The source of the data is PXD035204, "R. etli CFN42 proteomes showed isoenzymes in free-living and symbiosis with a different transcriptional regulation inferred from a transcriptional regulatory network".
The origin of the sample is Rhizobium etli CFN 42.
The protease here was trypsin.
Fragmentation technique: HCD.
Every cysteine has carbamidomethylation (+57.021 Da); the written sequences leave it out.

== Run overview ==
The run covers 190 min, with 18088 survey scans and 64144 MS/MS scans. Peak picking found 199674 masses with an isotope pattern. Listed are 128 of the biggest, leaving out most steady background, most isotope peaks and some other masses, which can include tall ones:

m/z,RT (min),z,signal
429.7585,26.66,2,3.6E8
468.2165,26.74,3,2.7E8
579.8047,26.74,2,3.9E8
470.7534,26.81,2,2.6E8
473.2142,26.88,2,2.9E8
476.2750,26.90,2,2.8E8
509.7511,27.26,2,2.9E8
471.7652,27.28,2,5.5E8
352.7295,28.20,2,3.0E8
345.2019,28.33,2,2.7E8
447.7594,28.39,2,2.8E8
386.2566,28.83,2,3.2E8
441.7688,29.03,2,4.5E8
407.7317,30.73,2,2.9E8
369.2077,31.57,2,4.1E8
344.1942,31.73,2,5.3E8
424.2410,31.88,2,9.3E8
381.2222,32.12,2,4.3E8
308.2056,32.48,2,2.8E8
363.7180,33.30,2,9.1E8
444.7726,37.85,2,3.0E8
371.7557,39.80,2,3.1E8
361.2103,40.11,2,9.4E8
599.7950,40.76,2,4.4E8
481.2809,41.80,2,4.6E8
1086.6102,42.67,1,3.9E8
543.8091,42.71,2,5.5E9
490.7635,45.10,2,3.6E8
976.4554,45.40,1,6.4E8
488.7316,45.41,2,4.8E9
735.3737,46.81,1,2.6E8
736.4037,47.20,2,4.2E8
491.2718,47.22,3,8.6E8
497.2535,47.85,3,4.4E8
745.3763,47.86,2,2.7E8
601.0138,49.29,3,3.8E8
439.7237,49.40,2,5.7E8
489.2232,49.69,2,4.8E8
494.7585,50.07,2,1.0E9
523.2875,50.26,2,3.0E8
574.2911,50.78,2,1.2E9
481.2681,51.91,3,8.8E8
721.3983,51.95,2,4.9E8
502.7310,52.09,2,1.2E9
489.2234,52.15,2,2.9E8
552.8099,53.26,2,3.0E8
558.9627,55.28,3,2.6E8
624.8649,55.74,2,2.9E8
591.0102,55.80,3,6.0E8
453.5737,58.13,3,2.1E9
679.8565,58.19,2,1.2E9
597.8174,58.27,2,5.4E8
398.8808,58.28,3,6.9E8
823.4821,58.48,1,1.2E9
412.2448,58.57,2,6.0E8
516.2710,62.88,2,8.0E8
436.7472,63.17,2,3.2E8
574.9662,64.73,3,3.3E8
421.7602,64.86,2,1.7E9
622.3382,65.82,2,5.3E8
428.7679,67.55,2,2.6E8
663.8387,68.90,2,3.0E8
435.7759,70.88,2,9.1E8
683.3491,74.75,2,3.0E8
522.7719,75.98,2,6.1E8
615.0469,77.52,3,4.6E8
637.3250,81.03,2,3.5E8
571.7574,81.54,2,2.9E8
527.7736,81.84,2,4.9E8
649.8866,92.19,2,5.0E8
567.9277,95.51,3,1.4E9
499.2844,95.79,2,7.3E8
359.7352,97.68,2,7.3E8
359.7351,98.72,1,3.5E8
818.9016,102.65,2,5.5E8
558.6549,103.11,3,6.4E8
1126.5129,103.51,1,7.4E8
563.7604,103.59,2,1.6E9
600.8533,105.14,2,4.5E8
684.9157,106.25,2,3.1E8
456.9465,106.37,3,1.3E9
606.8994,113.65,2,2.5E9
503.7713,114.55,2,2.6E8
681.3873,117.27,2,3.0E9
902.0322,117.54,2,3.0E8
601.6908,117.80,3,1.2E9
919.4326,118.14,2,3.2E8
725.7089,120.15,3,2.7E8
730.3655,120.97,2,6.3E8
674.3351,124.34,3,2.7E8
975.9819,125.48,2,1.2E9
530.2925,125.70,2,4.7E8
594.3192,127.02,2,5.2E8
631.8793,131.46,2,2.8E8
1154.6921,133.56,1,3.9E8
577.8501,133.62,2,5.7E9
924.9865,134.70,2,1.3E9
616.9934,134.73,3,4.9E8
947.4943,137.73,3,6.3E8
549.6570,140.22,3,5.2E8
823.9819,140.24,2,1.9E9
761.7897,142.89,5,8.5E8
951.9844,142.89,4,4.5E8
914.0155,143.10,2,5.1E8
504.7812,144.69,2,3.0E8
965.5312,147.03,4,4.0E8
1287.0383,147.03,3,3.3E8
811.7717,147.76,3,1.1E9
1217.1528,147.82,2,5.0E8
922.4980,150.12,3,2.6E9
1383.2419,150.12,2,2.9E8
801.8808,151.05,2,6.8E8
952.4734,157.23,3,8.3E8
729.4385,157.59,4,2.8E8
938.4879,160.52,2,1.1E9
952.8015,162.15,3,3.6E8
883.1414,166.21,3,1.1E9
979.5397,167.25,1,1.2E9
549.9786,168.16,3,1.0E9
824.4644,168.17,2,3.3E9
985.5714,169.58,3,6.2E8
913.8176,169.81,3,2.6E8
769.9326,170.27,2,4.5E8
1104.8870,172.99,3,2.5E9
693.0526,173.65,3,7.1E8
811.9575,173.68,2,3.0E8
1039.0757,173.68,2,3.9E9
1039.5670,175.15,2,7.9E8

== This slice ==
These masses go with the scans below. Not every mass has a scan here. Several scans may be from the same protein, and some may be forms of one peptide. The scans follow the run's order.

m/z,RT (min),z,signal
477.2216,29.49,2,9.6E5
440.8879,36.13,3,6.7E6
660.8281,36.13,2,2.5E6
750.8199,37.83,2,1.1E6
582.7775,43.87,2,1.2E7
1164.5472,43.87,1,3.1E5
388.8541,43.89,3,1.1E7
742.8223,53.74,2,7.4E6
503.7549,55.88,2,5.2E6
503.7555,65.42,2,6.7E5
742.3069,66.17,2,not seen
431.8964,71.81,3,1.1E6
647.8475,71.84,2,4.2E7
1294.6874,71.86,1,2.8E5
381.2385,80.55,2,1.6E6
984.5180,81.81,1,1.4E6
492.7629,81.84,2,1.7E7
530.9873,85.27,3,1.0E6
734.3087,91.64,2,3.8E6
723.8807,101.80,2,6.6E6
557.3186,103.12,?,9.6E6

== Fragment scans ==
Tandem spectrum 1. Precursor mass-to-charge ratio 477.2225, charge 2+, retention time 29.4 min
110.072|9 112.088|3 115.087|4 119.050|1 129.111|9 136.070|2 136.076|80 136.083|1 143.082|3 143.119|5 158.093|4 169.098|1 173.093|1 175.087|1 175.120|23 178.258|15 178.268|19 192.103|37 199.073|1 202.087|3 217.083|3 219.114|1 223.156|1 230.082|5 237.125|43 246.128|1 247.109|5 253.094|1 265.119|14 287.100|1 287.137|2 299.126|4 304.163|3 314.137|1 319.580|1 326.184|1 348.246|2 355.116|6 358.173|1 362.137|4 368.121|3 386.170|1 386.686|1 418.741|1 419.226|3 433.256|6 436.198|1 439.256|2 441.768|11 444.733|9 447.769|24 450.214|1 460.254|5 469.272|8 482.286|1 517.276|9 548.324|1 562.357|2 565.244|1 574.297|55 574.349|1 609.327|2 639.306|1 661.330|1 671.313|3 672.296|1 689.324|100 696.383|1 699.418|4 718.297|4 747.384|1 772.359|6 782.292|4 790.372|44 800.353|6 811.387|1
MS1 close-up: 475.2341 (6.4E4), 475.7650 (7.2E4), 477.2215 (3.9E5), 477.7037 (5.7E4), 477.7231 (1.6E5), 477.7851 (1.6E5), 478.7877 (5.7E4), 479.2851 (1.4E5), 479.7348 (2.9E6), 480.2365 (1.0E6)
Annotated peaks: 689.324 = y7, 136.076 = Y immonium, 574.297 = y6, 790.372 = y8, 237.125 = a2, 175.120 = y1, 265.119 = b2, 517.276 = y5, 772.359 = y8-H2O, 247.109 = b2-H2O, 460.254 = y4, 362.137 = b3-H2O, 158.093 = y1-NH3, 304.163 = y2, 671.313 = y7-H2O, 217.083 = internal TD, 112.088 = R-NH3 immonium, 287.137 = y2-NH3, 287.100 = internal DGGG, 386.686 = y8-H2O++, 672.296 = y7-NH3, 199.073 = internal TD-H2O
Match: YTDGGGVER
Posterior probability: 99%
Could also be: nothing close

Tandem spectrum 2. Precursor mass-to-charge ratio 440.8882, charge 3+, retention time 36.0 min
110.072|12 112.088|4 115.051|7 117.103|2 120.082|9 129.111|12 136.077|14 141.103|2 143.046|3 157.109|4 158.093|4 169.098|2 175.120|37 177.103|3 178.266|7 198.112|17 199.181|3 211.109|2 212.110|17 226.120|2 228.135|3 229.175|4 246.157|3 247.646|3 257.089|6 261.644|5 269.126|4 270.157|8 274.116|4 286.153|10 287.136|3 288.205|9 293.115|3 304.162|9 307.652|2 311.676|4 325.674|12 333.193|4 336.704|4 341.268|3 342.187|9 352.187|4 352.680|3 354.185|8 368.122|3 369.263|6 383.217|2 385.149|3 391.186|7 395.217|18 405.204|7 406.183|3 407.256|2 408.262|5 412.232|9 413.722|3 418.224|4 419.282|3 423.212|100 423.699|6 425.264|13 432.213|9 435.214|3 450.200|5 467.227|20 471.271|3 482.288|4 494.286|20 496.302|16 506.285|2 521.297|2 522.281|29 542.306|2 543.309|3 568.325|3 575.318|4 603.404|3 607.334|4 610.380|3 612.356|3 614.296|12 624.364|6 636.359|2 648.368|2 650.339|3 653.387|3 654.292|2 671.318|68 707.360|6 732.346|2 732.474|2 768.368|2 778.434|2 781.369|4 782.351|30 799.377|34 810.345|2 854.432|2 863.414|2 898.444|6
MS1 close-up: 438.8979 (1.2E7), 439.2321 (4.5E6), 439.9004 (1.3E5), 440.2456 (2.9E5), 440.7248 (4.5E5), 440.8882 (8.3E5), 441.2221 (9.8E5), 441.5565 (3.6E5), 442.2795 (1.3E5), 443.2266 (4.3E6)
Annotated peaks: 423.212 = b3, 671.318 = y5, 175.120 = y1, 799.377 = y6, 782.351 = y6-NH3, 522.281 = b4, 467.227 = y3, 494.286 = a4, 395.217 = a3, 212.110 = b3++, 136.077 = Y immonium, 110.072 = H immonium, 614.296 = y4, 325.674 = b5++, 286.153 = b2, 304.162 = y2, 120.082 = F immonium, 354.185 = b6++, 391.186 = y6-H2O++, 405.204 = b3-H2O, 707.360 = b6, 898.444 = y7, 261.644 = b4++, 450.200 = y3-NH3, 269.126 = b2-NH3, 158.093 = y1-NH3, 157.109 = y1-H2O, 112.088 = R-NH3 immonium, 781.369 = y6-H2O, 287.136 = y2-NH3, 435.214 = precursor-NH3+++, 406.183 = b3-NH3, 650.339 = b5, 293.115 = internal YE, 228.135 = internal VQ, 307.652 = y4++, 854.432 = b7, 654.292 = y5-NH3
Match: REHVQGFYER
Posterior probability: 99%
Could also be: nothing close

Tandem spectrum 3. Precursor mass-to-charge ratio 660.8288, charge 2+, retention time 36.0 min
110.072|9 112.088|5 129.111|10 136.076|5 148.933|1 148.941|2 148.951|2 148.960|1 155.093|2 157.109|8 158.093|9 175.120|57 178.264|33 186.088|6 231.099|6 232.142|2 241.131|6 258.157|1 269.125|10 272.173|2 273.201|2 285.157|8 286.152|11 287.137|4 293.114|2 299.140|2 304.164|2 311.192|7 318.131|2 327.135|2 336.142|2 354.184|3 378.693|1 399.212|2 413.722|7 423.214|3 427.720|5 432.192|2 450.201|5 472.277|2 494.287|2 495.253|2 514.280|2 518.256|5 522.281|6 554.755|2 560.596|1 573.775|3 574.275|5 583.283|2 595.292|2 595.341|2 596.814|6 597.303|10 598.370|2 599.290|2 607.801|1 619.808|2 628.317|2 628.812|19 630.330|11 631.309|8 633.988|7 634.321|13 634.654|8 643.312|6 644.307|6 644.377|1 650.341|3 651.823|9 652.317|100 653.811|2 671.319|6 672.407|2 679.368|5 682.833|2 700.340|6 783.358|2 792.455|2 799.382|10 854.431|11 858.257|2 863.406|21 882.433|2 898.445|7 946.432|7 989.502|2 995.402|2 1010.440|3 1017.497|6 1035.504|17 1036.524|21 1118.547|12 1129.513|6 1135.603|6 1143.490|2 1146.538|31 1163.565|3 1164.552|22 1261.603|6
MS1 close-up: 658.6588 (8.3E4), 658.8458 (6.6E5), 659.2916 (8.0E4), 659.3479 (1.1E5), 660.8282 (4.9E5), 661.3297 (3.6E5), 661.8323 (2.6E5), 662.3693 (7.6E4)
Same neutral mass as scan 2, at another charge and at about the same time. Shared peaks include scan 2's b5, b6++, b7, y1, y2, y5, y6 and y7.
Annotated peaks: 652.317 = precursor-NH3++, 175.120 = y1, 1146.538 = b9, 1164.552 = y9, 1035.504 = y8, 1118.547 = a9, 286.152 = b2, 854.431 = b7, 269.125 = b2-NH3, 799.382 = y6, 651.823 = precursor-H2O++, 110.072 = H immonium, 158.093 = y1-NH3, 157.109 = y1-H2O, 285.157 = internal VQG, 898.445 = y7, 1017.497 = b8, 1129.513 = b9-NH3, 186.088 = internal QG, 522.281 = b4, 671.319 = y5, 518.256 = y8++, 112.088 = R-NH3 immonium, 136.076 = Y immonium, 427.720 = b7++, 450.201 = y3-NH3, 287.137 = y2-NH3, 573.775 = b9++, 423.214 = b3, 650.341 = b5, 354.184 = b6++, 304.164 = y2, 494.287 = a4, 989.502 = a8, 293.114 = internal YE, 258.157 = a2
Match: REHVQGFYER
Posterior probability: 99%
Could also be: nothing close

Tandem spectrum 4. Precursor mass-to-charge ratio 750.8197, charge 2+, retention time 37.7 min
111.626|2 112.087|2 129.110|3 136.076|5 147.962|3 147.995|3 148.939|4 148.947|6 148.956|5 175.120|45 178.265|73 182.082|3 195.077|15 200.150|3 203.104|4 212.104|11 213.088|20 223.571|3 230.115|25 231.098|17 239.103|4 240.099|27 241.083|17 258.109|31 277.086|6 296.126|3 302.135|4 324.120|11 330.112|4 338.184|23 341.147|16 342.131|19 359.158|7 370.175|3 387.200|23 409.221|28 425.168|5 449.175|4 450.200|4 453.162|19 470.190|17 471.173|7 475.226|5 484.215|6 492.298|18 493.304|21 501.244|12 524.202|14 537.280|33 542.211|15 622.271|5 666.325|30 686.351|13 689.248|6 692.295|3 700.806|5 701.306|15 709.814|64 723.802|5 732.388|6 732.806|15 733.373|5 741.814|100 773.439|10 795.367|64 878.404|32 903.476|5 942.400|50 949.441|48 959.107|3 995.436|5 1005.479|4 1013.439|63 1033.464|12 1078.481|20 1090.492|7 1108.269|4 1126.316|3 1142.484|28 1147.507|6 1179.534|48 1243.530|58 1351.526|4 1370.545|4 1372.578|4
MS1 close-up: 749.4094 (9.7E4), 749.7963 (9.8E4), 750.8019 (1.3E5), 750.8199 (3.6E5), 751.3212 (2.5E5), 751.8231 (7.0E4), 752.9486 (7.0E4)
Annotated peaks: 741.814 = precursor-H2O++, 795.367 = y6, 1013.439 = y8, 1243.530 = y10, 942.400 = y7, 949.441 = y8-CH4SO, 1179.534 = y10-CH4SO, 175.120 = y1, 537.280 = y4, 878.404 = y7-CH4SO, 258.109 = b2, 666.325 = y5, 409.221 = y3, 1142.484 = y9, 240.099 = b2-H2O, 230.115 = a2, 338.184 = y2, 1078.481 = y9-CH4SO, 213.088 = internal ET-H2O, 342.131 = b3-NH3, 241.083 = b2-NH3, 231.098 = internal ET, 470.190 = b4-H2O, 341.147 = b3-H2O, 542.211 = b5-NH3, 359.158 = b3, 471.173 = b4-NH3, 689.248 = b6-NH3, 277.086 = internal M(ox)E, 136.076 = Y immonium, 995.436 = y8-H2O, 622.271 = y10++, 302.135 = internal TEA, 1372.578 = y11, 449.175 = internal TEAM(ox), 203.104 = internal ET-CO, 112.087 = R-NH3 immonium
Match: QETEAM(ox)EEQAYR
Posterior probability: 99%
Could also be: nothing close

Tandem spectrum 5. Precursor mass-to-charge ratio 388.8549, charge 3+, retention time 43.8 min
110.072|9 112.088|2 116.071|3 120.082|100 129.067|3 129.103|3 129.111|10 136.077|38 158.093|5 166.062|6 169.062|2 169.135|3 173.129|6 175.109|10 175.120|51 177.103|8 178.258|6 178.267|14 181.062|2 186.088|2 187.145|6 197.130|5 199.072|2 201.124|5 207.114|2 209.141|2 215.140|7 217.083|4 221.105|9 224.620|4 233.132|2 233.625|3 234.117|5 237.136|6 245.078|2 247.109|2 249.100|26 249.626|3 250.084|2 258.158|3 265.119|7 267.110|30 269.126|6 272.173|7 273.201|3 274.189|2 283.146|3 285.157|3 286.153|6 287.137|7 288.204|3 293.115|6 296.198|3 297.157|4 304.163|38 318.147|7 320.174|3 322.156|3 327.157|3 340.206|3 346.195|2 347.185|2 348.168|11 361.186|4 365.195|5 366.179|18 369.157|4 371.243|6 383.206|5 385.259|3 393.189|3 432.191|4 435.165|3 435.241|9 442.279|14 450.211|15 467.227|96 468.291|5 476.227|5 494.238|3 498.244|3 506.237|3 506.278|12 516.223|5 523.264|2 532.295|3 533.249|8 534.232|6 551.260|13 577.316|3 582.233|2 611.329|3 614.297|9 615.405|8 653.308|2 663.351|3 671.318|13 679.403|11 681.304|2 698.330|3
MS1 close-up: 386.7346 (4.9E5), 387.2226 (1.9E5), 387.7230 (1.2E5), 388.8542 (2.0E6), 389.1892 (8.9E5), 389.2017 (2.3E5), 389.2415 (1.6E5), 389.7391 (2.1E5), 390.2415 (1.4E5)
Relative to scan 2, the neutral mass is about 156.10 Da lighter. Recurring here: that scan's y1, y2, y3, y4 and y5. Moved by the same mass: scan 2's b3 to 267.110 (b2 here), b4 to 366.179 (b3 here), b5 to 494.238 (b4 here), b6 to 551.260 (b5 here), b7 to 698.330 (b6 here).
Annotated peaks: 120.082 = F immonium, 467.227 = y3, 175.120 = y1, 136.077 = Y immonium, 304.163 = y2, 267.110 = b2, 249.100 = b2-H2O, 366.179 = b3, 551.260 = b5, 671.318 = y5, 348.168 = b3-H2O, 110.072 = H immonium, 614.297 = y4, 533.249 = b5-H2O, 287.137 = y2-NH3, 265.119 = internal YE-CO, 534.232 = b5-NH3, 286.153 = y2-H2O, 237.136 = internal HV, 293.115 = internal YE, 476.227 = b4-H2O, 365.195 = internal HVQ, 158.093 = y1-NH3, 234.117 = y3++, 494.238 = b4, 327.157 = y5-H2O++, 285.157 = internal VQG, 698.330 = b6, 523.264 = a5, 681.304 = b6-NH3, 209.141 = internal HV-CO, 653.308 = y5-H2O, 186.088 = internal QG, 112.088 = R-NH3 immonium
Match: EHVQGFYER
Posterior probability: 99%
Could also be: nothing close

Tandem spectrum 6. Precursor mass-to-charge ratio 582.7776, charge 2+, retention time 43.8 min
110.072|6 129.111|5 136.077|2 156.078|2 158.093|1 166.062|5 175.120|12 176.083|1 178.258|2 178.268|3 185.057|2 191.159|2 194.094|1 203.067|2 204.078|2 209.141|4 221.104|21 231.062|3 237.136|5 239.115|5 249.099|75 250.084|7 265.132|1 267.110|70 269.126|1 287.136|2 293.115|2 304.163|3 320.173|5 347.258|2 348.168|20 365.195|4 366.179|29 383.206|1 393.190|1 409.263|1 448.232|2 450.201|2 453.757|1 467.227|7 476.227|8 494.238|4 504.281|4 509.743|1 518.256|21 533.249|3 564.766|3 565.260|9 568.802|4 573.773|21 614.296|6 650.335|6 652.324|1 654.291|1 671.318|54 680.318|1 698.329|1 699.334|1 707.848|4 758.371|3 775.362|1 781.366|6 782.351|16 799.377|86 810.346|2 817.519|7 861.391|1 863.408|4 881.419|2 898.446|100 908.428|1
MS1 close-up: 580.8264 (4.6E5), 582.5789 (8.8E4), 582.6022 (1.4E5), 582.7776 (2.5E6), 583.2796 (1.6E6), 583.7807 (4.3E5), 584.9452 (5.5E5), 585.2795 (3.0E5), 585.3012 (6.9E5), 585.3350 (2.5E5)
The same neutral mass as scan 5, at another charge and at about the same time. Recurring here: scan 5's b3, b4, b6, y1, y2, y3, y4 and y5.
Annotated peaks: 898.446 = y7, 799.377 = y6, 249.099 = b2-H2O, 267.110 = b2, 671.318 = y5, 366.179 = b3, 518.256 = y8++, 573.773 = precursor-H2O++, 348.168 = b3-H2O, 782.351 = y6-NH3, 175.120 = y1, 476.227 = b4-H2O, 467.227 = y3, 781.366 = y6-H2O, 614.296 = y4, 110.072 = H immonium, 239.115 = a2, 237.136 = internal HV, 365.195 = internal HVQ, 494.238 = b4, 209.141 = internal HV-CO, 533.249 = b5-H2O, 304.163 = y2, 450.201 = y3-NH3, 881.419 = y7-NH3, 136.077 = Y immonium, 287.136 = y2-NH3, 293.115 = internal YE, 158.093 = y1-NH3, 680.318 = b6-H2O, 654.291 = y5-NH3, 509.743 = y8-NH3++, 861.391 = b7, 698.329 = b6
Match: EHVQGFYER
Posterior probability: 99%
Could also be: nothing close

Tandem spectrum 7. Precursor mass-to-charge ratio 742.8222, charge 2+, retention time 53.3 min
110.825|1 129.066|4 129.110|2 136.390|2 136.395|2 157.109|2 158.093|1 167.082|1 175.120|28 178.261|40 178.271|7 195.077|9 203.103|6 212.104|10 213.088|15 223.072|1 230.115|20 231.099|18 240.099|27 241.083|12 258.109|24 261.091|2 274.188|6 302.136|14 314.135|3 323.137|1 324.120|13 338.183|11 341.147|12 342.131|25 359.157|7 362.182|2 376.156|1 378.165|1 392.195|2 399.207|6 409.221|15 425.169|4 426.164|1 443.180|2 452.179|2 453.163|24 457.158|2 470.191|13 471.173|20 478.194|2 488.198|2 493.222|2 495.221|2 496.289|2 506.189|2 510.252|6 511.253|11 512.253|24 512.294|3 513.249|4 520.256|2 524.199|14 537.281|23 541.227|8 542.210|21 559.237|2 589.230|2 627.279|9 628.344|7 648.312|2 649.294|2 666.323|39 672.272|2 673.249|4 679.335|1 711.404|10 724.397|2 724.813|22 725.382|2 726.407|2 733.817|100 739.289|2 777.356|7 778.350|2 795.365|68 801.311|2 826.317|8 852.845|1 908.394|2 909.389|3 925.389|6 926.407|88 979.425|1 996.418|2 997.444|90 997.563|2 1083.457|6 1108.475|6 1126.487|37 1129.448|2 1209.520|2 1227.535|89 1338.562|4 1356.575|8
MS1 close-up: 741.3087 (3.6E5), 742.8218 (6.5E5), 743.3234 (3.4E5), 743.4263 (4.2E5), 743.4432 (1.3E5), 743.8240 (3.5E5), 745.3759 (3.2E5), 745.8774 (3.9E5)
Compared with scan 4, this peptide measures about 16.00 Da lighter. Recurring here: that scan's b2, b3, y1, y2, y3, y4, y5 and y6. Shifted by that mass: scan 4's y7 to 926.407, y8 to 997.444, y9 to 1126.487, y10 to 1227.535, y11 to 1356.575.
Annotated peaks: 733.817 = precursor-H2O++, 997.444 = y8, 1227.535 = y10, 926.407 = y7, 795.365 = y6, 666.323 = y5, 1126.487 = y9, 175.120 = y1, 240.099 = b2-H2O, 342.131 = b3-NH3, 258.109 = b2, 537.281 = y4, 542.210 = b5-NH3, 230.115 = a2, 471.173 = b4-NH3, 231.099 = internal ET, 213.088 = internal ET-H2O, 409.221 = y3, 302.136 = internal TEA, 470.191 = b4-H2O, 241.083 = b2-NH3, 341.147 = b3-H2O, 338.183 = y2, 541.227 = b5-H2O, 1356.575 = y11, 777.356 = y6-H2O, 359.157 = b3, 203.103 = internal ET-CO, 1108.475 = y9-H2O, 673.249 = b6-NH3, 1338.562 = y11-H2O, 801.311 = b7-H2O, 261.091 = internal ME, 648.312 = y5-H2O, 1209.520 = y10-H2O, 559.237 = b5, 672.272 = b6-H2O, 520.256 = y4-NH3, 157.109 = y1-H2O, 908.394 = y7-H2O, 649.294 = y5-NH3, 1129.448 = b10-H2O, 392.195 = y3-NH3, 488.198 = b4, 979.425 = y8-H2O, 158.093 = y1-NH3
Match: QETEAMEEQAYR
Posterior probability: 99%
Could also be: nothing close

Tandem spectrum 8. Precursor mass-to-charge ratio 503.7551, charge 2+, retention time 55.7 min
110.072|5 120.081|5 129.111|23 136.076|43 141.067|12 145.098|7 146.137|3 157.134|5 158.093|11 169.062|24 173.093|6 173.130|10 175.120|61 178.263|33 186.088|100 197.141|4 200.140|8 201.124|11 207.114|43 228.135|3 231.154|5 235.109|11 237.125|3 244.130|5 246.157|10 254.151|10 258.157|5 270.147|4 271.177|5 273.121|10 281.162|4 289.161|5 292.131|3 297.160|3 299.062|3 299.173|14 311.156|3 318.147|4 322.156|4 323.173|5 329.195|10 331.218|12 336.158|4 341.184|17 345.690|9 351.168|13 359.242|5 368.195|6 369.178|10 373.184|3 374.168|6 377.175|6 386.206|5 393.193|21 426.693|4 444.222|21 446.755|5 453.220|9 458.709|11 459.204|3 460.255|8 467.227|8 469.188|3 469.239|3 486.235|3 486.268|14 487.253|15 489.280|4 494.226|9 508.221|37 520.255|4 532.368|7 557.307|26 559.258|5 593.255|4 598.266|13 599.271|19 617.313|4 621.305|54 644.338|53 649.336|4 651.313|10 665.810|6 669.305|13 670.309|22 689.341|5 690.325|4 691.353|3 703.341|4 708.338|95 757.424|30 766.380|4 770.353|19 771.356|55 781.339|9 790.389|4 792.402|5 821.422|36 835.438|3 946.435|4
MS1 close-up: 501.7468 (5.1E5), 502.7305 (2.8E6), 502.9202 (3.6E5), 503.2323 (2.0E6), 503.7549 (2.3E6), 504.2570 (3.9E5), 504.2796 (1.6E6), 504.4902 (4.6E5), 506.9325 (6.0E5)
Annotated peaks: 186.088 = b2, 708.338 = y6, 175.120 = y1, 621.305 = y5, 644.338 = y6-CH4SO, 508.221 = y4, 821.422 = y7, 757.424 = y7-CH4SO, 557.307 = y5-CH4SO, 169.062 = b2-NH3, 444.222 = y4-CH4SO, 393.193 = y3, 299.173 = b3, 158.093 = a2, 369.178 = b4-NH3, 329.195 = y3-CH4SO, 368.195 = b4-H2O, 386.206 = b4, 271.177 = a3, 258.157 = y2-CH4SO, 322.156 = y2, 690.325 = y6-H2O, 281.162 = b3-H2O, 311.156 = y5++
Match: ANLSLDAM(ox)R
Posterior probability: 99%
Could also be: nothing close
Apparently also in the isolation window: AYTAMYER, charge 2, m/z 502.73; its peaks: 235.109 = b2, 336.158 = b3, 467.227 = y3, 598.266 = y4, 669.305 = y5, 770.353 = y6

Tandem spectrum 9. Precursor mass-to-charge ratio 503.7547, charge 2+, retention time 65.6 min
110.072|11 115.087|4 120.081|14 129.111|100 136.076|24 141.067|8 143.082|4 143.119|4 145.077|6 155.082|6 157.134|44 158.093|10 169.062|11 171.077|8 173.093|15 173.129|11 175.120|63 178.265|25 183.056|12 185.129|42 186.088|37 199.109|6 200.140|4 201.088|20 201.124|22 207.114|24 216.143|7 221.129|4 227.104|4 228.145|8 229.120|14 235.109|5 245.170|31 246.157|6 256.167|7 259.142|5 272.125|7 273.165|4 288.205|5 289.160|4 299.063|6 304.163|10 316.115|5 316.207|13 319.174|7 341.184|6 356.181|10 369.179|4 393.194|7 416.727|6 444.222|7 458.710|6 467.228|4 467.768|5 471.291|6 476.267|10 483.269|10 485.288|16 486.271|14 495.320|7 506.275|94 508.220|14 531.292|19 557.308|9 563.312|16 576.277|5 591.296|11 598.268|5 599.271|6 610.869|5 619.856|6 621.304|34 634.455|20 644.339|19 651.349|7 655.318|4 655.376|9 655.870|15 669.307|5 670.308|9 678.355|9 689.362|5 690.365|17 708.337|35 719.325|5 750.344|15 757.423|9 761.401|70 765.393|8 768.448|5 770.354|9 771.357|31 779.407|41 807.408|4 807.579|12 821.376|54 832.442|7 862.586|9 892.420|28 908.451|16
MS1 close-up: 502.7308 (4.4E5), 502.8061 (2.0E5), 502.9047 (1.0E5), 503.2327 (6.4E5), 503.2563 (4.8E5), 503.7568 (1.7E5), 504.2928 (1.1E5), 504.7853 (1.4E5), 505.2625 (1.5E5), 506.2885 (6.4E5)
Same precursor as scan 8, but 10 min later. The peaks in common include that scan's b2, y1, y3, y4, y5 and y6.
Annotated peaks: 175.120 = y1, 186.088 = b2, 708.337 = y6, 621.304 = y5, 644.339 = y6-CH4SO, 508.220 = y4, 169.062 = b2-NH3, 158.093 = a2, 557.308 = y5-CH4SO, 757.423 = y7-CH4SO, 444.222 = y4-CH4SO, 393.194 = y3, 369.179 = b4-NH3
Match: ANLSLDAM(ox)R
Posterior probability: 90%
Could also be: nothing close
Apparently also in the isolation window: AYTAMYER, charge 2, m/z 502.73; its peaks: 235.109 = b2, 304.163 = y2, 467.228 = y3, 598.268 = y4, 669.307 = y5, 770.354 = y6

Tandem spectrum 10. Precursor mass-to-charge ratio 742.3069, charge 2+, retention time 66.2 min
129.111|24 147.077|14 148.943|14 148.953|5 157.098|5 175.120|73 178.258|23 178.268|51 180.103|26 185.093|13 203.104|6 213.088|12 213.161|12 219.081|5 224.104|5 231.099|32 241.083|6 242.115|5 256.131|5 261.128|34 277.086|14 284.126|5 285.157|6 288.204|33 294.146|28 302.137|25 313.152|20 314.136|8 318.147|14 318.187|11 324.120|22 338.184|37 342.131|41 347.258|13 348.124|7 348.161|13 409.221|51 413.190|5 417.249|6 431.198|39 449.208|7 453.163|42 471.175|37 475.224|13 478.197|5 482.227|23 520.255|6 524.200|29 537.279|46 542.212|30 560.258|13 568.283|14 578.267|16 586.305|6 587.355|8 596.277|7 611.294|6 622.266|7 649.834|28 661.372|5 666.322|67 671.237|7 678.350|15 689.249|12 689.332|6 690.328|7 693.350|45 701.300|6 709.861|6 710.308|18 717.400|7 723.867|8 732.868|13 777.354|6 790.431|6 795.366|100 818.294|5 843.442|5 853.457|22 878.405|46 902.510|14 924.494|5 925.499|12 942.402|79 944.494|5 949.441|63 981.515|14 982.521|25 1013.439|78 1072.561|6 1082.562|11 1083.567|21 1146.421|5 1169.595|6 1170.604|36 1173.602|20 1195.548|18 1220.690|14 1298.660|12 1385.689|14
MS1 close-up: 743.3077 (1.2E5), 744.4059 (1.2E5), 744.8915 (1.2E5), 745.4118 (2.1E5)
Relative to scan 4, this peptide measures about 17.03 Da lighter. The peaks in common include scan 4's y2, y3, y4, y5, y6, y7, y8 and y10++. Shifted by that mass: that scan's b2 to 241.083, b3 to 342.131.
Annotated peaks: 795.366 = y6, 942.402 = y7, 1013.439 = y8, 175.120 = y1, 666.322 = y5, 949.441 = y8-CH4SO, 409.221 = y3, 537.279 = y4, 878.405 = y7-CH4SO, 453.163 = b4-H2O, 342.131 = b3, 471.175 = b4, 338.184 = y2, 231.099 = internal ET, 542.212 = b5, 524.200 = b5-H2O, 302.137 = internal TEA, 324.120 = b3-H2O, 710.308 = precursor-CH4SO++, 277.086 = internal M(ox)E, 213.088 = a2, 689.249 = b6, 314.136 = a3, 671.237 = b6-H2O, 348.124 = internal EAM(ox), 622.266 = y10++, 203.104 = internal ET-CO, 520.255 = y4-NH3, 777.354 = y6-H2O, 241.083 = b2, 818.294 = b7, 219.081 = internal AM(ox), 1146.421 = b10, 284.126 = internal TEA-H2O
Match: (pyro)-QETEAM(ox)EEQAYR
Posterior probability: 99%
Could also be: nothing close

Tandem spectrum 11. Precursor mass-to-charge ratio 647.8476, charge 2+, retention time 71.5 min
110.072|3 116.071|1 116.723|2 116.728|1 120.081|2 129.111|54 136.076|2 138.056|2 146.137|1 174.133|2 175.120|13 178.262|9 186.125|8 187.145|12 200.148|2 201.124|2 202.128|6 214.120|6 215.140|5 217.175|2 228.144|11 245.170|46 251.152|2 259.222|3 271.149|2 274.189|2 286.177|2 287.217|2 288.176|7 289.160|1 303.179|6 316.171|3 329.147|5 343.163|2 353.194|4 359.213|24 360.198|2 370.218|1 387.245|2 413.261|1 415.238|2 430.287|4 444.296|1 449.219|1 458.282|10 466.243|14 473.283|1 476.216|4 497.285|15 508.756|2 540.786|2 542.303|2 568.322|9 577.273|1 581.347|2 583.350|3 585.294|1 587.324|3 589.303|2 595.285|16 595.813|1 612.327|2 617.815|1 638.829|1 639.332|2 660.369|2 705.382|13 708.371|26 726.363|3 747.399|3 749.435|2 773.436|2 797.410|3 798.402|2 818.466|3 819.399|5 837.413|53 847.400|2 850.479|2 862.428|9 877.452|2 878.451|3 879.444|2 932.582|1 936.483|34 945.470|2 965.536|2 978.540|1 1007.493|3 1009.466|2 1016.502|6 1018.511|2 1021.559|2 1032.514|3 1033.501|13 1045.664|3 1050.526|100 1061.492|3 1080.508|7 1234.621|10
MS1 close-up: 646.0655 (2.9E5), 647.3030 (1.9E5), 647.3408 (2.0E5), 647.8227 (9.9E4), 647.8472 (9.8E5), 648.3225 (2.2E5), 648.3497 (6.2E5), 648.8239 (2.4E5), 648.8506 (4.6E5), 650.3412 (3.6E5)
Annotated peaks: 497.285 = y4, 175.120 = y1, 705.382 = y6, 568.322 = y5, 186.125 = a2, 303.179 = y2, 214.120 = b2, 329.147 = b3, 476.216 = b4, 353.194 = y6++, 818.466 = y7, 726.363 = b6, 110.072 = H immonium, 965.536 = y8, 540.786 = y9++, 120.081 = F immonium, 639.332 = precursor-NH3++ isotope, 589.303 = b5, 638.829 = precursor-NH3++
Match: NVDFIHAPPQR isolated at M+1
Posterior probability: 85%
Could also be: nothing close

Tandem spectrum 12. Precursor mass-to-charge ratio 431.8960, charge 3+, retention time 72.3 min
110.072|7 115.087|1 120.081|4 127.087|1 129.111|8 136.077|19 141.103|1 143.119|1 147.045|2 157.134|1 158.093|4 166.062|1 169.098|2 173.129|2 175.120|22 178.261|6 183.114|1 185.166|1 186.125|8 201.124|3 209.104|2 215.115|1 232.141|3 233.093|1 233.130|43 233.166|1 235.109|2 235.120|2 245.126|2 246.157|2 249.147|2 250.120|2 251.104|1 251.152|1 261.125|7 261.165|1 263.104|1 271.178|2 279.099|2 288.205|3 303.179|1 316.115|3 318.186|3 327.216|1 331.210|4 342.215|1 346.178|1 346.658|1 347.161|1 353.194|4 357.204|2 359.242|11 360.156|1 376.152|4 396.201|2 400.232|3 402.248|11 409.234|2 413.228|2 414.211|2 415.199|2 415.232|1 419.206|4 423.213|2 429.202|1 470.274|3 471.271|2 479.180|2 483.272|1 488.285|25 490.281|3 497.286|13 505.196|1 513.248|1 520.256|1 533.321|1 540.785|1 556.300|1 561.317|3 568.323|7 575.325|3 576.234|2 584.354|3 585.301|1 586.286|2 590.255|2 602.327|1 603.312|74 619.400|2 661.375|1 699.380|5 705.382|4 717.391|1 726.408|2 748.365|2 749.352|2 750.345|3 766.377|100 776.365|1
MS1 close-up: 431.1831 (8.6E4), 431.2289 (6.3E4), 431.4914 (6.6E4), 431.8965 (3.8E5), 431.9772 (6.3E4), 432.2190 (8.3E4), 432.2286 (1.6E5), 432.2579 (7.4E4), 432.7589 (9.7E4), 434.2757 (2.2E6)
Annotated peaks: 175.120 = y1, 497.286 = y4, 186.125 = a2, 110.072 = H immonium, 568.323 = y5, 705.382 = y6, 120.081 = F immonium, 158.093 = y1-NH3, 353.194 = y6++, 400.232 = y3, 249.147 = y4++, 483.272 = y8++, 303.179 = y2, 540.785 = y9++
Match: NVDFIHAPPQR
Posterior probability: 99%
Could also be: nothing close

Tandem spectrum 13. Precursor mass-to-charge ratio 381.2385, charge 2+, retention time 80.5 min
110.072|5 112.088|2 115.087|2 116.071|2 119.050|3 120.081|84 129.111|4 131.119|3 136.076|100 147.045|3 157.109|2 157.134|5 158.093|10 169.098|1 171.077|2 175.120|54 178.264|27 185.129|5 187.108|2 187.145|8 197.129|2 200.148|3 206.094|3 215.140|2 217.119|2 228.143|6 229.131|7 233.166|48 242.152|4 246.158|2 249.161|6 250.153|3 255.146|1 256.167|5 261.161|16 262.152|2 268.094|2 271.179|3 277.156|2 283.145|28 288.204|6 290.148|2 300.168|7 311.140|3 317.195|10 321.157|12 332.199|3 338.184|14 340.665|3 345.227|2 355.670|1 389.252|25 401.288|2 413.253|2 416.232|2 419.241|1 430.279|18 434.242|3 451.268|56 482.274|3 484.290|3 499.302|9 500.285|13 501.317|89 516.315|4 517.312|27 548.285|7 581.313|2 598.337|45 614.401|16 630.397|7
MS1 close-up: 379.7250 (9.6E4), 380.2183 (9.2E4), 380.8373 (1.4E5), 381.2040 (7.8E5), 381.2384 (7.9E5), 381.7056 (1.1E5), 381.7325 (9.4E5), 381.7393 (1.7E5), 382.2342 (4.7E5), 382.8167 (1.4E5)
Annotated peaks: 501.317 = y5, 120.081 = F immonium, 175.120 = y1, 233.166 = a2, 430.279 = y4, 261.161 = b2, 614.401 = y6, 317.195 = y3, 158.093 = y1-NH3, 300.168 = y3-NH3, 229.131 = y2-NH3, 157.134 = internal LA-CO, 256.167 = internal ALA, 185.129 = internal LA, 516.315 = b5, 332.199 = b3, 484.290 = y5-NH3, 246.158 = y2, 157.109 = y1-H2O, 112.088 = R-NH3 immonium, 413.253 = y4-NH3
Match: FLALAAR
Posterior probability: 99%
Could also be: nothing close

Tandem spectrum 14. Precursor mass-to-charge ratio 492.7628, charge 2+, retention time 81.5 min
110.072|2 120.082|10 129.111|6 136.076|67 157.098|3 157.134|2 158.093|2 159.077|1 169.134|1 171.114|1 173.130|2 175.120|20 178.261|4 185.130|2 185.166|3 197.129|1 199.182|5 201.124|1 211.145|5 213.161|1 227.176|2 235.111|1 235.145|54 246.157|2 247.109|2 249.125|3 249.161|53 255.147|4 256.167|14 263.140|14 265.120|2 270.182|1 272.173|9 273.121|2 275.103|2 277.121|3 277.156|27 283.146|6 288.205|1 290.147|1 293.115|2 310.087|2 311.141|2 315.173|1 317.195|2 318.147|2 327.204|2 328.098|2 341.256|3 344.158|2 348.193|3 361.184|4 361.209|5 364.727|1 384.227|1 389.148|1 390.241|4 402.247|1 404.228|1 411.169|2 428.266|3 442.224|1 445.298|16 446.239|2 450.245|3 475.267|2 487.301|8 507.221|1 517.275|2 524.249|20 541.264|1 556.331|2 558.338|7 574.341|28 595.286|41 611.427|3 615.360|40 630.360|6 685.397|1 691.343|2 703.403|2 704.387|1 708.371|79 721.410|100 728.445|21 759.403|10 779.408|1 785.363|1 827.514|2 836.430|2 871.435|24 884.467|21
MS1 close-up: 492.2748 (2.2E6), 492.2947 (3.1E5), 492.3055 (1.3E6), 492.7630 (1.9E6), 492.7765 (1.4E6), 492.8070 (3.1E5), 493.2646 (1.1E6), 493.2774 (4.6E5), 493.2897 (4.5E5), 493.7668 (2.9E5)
Annotated peaks: 708.371 = y6, 136.076 = Y immonium, 249.161 = a2, 595.286 = y5, 277.156 = b2, 871.435 = y7, 175.120 = y1, 524.249 = y4, 361.184 = y3, 390.241 = b3, 348.193 = internal YLA, 157.134 = internal LA-CO, 344.158 = y3-NH3, 185.130 = internal LA, 158.093 = y1-NH3, 273.121 = y2-NH3, 691.343 = y6-NH3, 507.221 = y4-NH3, 290.147 = y2, 235.111 = internal AY
Match: IYLAYADR
Posterior probability: 99%
Could also be: nothing close

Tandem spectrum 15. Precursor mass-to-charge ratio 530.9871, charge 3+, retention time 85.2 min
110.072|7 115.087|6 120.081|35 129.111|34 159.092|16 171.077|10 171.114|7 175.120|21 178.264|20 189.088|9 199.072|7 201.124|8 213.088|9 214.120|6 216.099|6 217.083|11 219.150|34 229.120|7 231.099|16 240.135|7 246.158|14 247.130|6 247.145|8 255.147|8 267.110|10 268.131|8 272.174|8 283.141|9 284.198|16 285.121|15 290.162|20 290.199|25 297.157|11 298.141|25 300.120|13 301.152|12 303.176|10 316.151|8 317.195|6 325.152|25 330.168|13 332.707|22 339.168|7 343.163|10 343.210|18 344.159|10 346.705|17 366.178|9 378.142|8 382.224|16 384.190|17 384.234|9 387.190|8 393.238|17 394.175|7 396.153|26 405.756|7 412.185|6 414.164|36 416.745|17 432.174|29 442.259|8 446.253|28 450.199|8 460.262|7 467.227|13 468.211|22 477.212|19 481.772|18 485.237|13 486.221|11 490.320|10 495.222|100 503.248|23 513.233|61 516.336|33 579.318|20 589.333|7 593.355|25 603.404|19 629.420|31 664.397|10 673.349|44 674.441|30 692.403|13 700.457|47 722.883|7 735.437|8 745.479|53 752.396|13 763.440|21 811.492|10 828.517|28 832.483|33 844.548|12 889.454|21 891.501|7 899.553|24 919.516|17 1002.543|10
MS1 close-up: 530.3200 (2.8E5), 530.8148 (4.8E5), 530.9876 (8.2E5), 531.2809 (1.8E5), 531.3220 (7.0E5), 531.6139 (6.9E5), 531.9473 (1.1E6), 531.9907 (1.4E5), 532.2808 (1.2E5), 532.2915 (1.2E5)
Annotated peaks: no ion series assigned
Match: not identified

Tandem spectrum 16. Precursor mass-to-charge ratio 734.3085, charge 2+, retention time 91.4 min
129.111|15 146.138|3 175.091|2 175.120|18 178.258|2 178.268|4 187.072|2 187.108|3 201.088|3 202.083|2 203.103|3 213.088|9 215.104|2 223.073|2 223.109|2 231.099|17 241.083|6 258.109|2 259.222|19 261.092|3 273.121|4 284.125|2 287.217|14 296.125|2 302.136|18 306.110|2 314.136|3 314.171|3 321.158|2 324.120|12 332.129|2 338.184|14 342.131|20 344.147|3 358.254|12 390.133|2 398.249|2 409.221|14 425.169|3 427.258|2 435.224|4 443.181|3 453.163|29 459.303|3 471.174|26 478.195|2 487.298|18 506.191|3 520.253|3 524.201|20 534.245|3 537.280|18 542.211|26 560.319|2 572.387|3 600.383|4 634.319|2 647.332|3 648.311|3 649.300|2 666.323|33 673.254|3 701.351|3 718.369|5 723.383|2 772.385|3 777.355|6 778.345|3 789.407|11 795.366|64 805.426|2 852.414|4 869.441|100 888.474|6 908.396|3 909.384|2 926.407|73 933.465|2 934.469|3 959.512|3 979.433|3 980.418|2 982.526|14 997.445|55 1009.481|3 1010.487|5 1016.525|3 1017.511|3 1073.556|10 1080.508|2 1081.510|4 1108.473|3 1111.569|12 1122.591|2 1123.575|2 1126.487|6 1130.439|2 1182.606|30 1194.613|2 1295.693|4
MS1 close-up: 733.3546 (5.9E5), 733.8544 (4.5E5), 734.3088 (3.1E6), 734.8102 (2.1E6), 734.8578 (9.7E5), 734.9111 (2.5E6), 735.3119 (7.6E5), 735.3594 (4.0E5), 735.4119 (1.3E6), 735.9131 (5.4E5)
Compared with scan 10, this peptide measures about 16.00 Da lighter. Shared peaks include that scan's b4, b5, y1, y2, y3, y4, y5 and y6. Shifted by that mass: that scan's b6 to 673.254, b10 to 1130.439, y7 to 926.407, y8 to 997.445.
Annotated peaks: 926.407 = y7, 795.366 = y6, 997.445 = y8, 666.323 = y5, 453.163 = b4-H2O, 542.211 = b5, 471.174 = b4, 342.131 = b3, 524.201 = b5-H2O, 175.120 = y1, 302.136 = internal TEA, 537.280 = y4, 231.099 = internal ET, 338.184 = y2, 409.221 = y3, 324.120 = b3-H2O, 213.088 = a2, 1126.487 = y9, 777.355 = y6-H2O, 241.083 = b2, 261.092 = internal ME, 443.181 = a4, 778.345 = y6-NH3, 908.396 = y7-H2O, 203.103 = internal ET-CO, 673.254 = b6, 1108.473 = y9-H2O, 201.088 = internal EA, 648.311 = y5-H2O, 314.136 = a3, 520.253 = y4-NH3, 979.433 = y8-H2O, 321.158 = y2-NH3, 284.125 = internal TEA-H2O, 1130.439 = b10, 223.073 = b2-H2O, 980.418 = y8-NH3, 909.384 = y7-NH3, 332.129 = internal EAM, 390.133 = internal MEE, 258.109 = internal EQ, 649.300 = y5-NH3
Match: (pyro)-QETEAMEEQAYR
Posterior probability: 99%
Could also be: nothing close
Apparently also in the isolation window: FTM(ox)GGAVAALACQR, charge 2, m/z 734.86; its peaks: 534.245 = y4, 647.332 = y5, 718.369 = y6, 789.407 = y7, 888.474 = y8, 959.512 = y9, 1073.556 = y11

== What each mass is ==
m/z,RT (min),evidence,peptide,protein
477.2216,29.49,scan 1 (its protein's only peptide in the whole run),YTDGGGVER,ragB (rests on one peptide)
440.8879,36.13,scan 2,REHVQGFYER,Hypothetical conserved protein (Q2KDK6)
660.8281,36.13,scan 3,REHVQGFYER,Hypothetical conserved protein (Q2KDK6)
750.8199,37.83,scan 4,QETEAM(ox)EEQAYR,Hypothetical conserved protein (Q2KDK6)
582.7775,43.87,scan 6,EHVQGFYER,Hypothetical conserved protein (Q2KDK6)
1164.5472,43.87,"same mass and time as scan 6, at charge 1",EHVQGFYER,Hypothetical conserved protein (Q2KDK6)
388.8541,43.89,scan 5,EHVQGFYER,Hypothetical conserved protein (Q2KDK6)
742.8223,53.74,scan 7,QETEAMEEQAYR,Hypothetical conserved protein (Q2KDK6)
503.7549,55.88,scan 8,ANLSLDAM(ox)R,Hypothetical conserved protein (Q2KDK6)
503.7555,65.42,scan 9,ANLSLDAM(ox)R,Hypothetical conserved protein (Q2KDK6)
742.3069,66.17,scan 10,(pyro)-QETEAM(ox)EEQAYR,Hypothetical conserved protein (Q2KDK6)
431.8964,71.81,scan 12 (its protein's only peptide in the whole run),NVDFIHAPPQR,"Probable oligopeptide ABC transporter, permease protein (Q2K034) (rests on one peptide)"
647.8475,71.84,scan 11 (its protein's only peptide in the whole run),NVDFIHAPPQR isolated at M+1,"Probable oligopeptide ABC transporter, permease protein (Q2K034) (rests on one peptide)"
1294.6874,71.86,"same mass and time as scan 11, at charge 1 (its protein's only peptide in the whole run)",NVDFIHAPPQR isolated at M+1,"Probable oligopeptide ABC transporter, permease protein (Q2K034) (rests on one peptide)"
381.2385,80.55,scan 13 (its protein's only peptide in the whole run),FLALAAR,ccmC (rests on one peptide)
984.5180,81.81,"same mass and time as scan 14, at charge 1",IYLAYADR,Hypothetical conserved protein (Q2KDK6)
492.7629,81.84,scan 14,IYLAYADR,Hypothetical conserved protein (Q2KDK6)
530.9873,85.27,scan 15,no label,-
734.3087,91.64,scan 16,(pyro)-QETEAMEEQAYR,Hypothetical conserved protein (Q2KDK6)
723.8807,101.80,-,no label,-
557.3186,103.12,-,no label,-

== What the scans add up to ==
- Scans 2, 3, 4, 5, 6, 7, 8, 9, 10, 14 and 16: 5 peptides of Hypothetical conserved protein (RHE_CH00257, Q2KDK6). These scans cover residues 35-42, 85-94 and 101-121 of its 327 residues.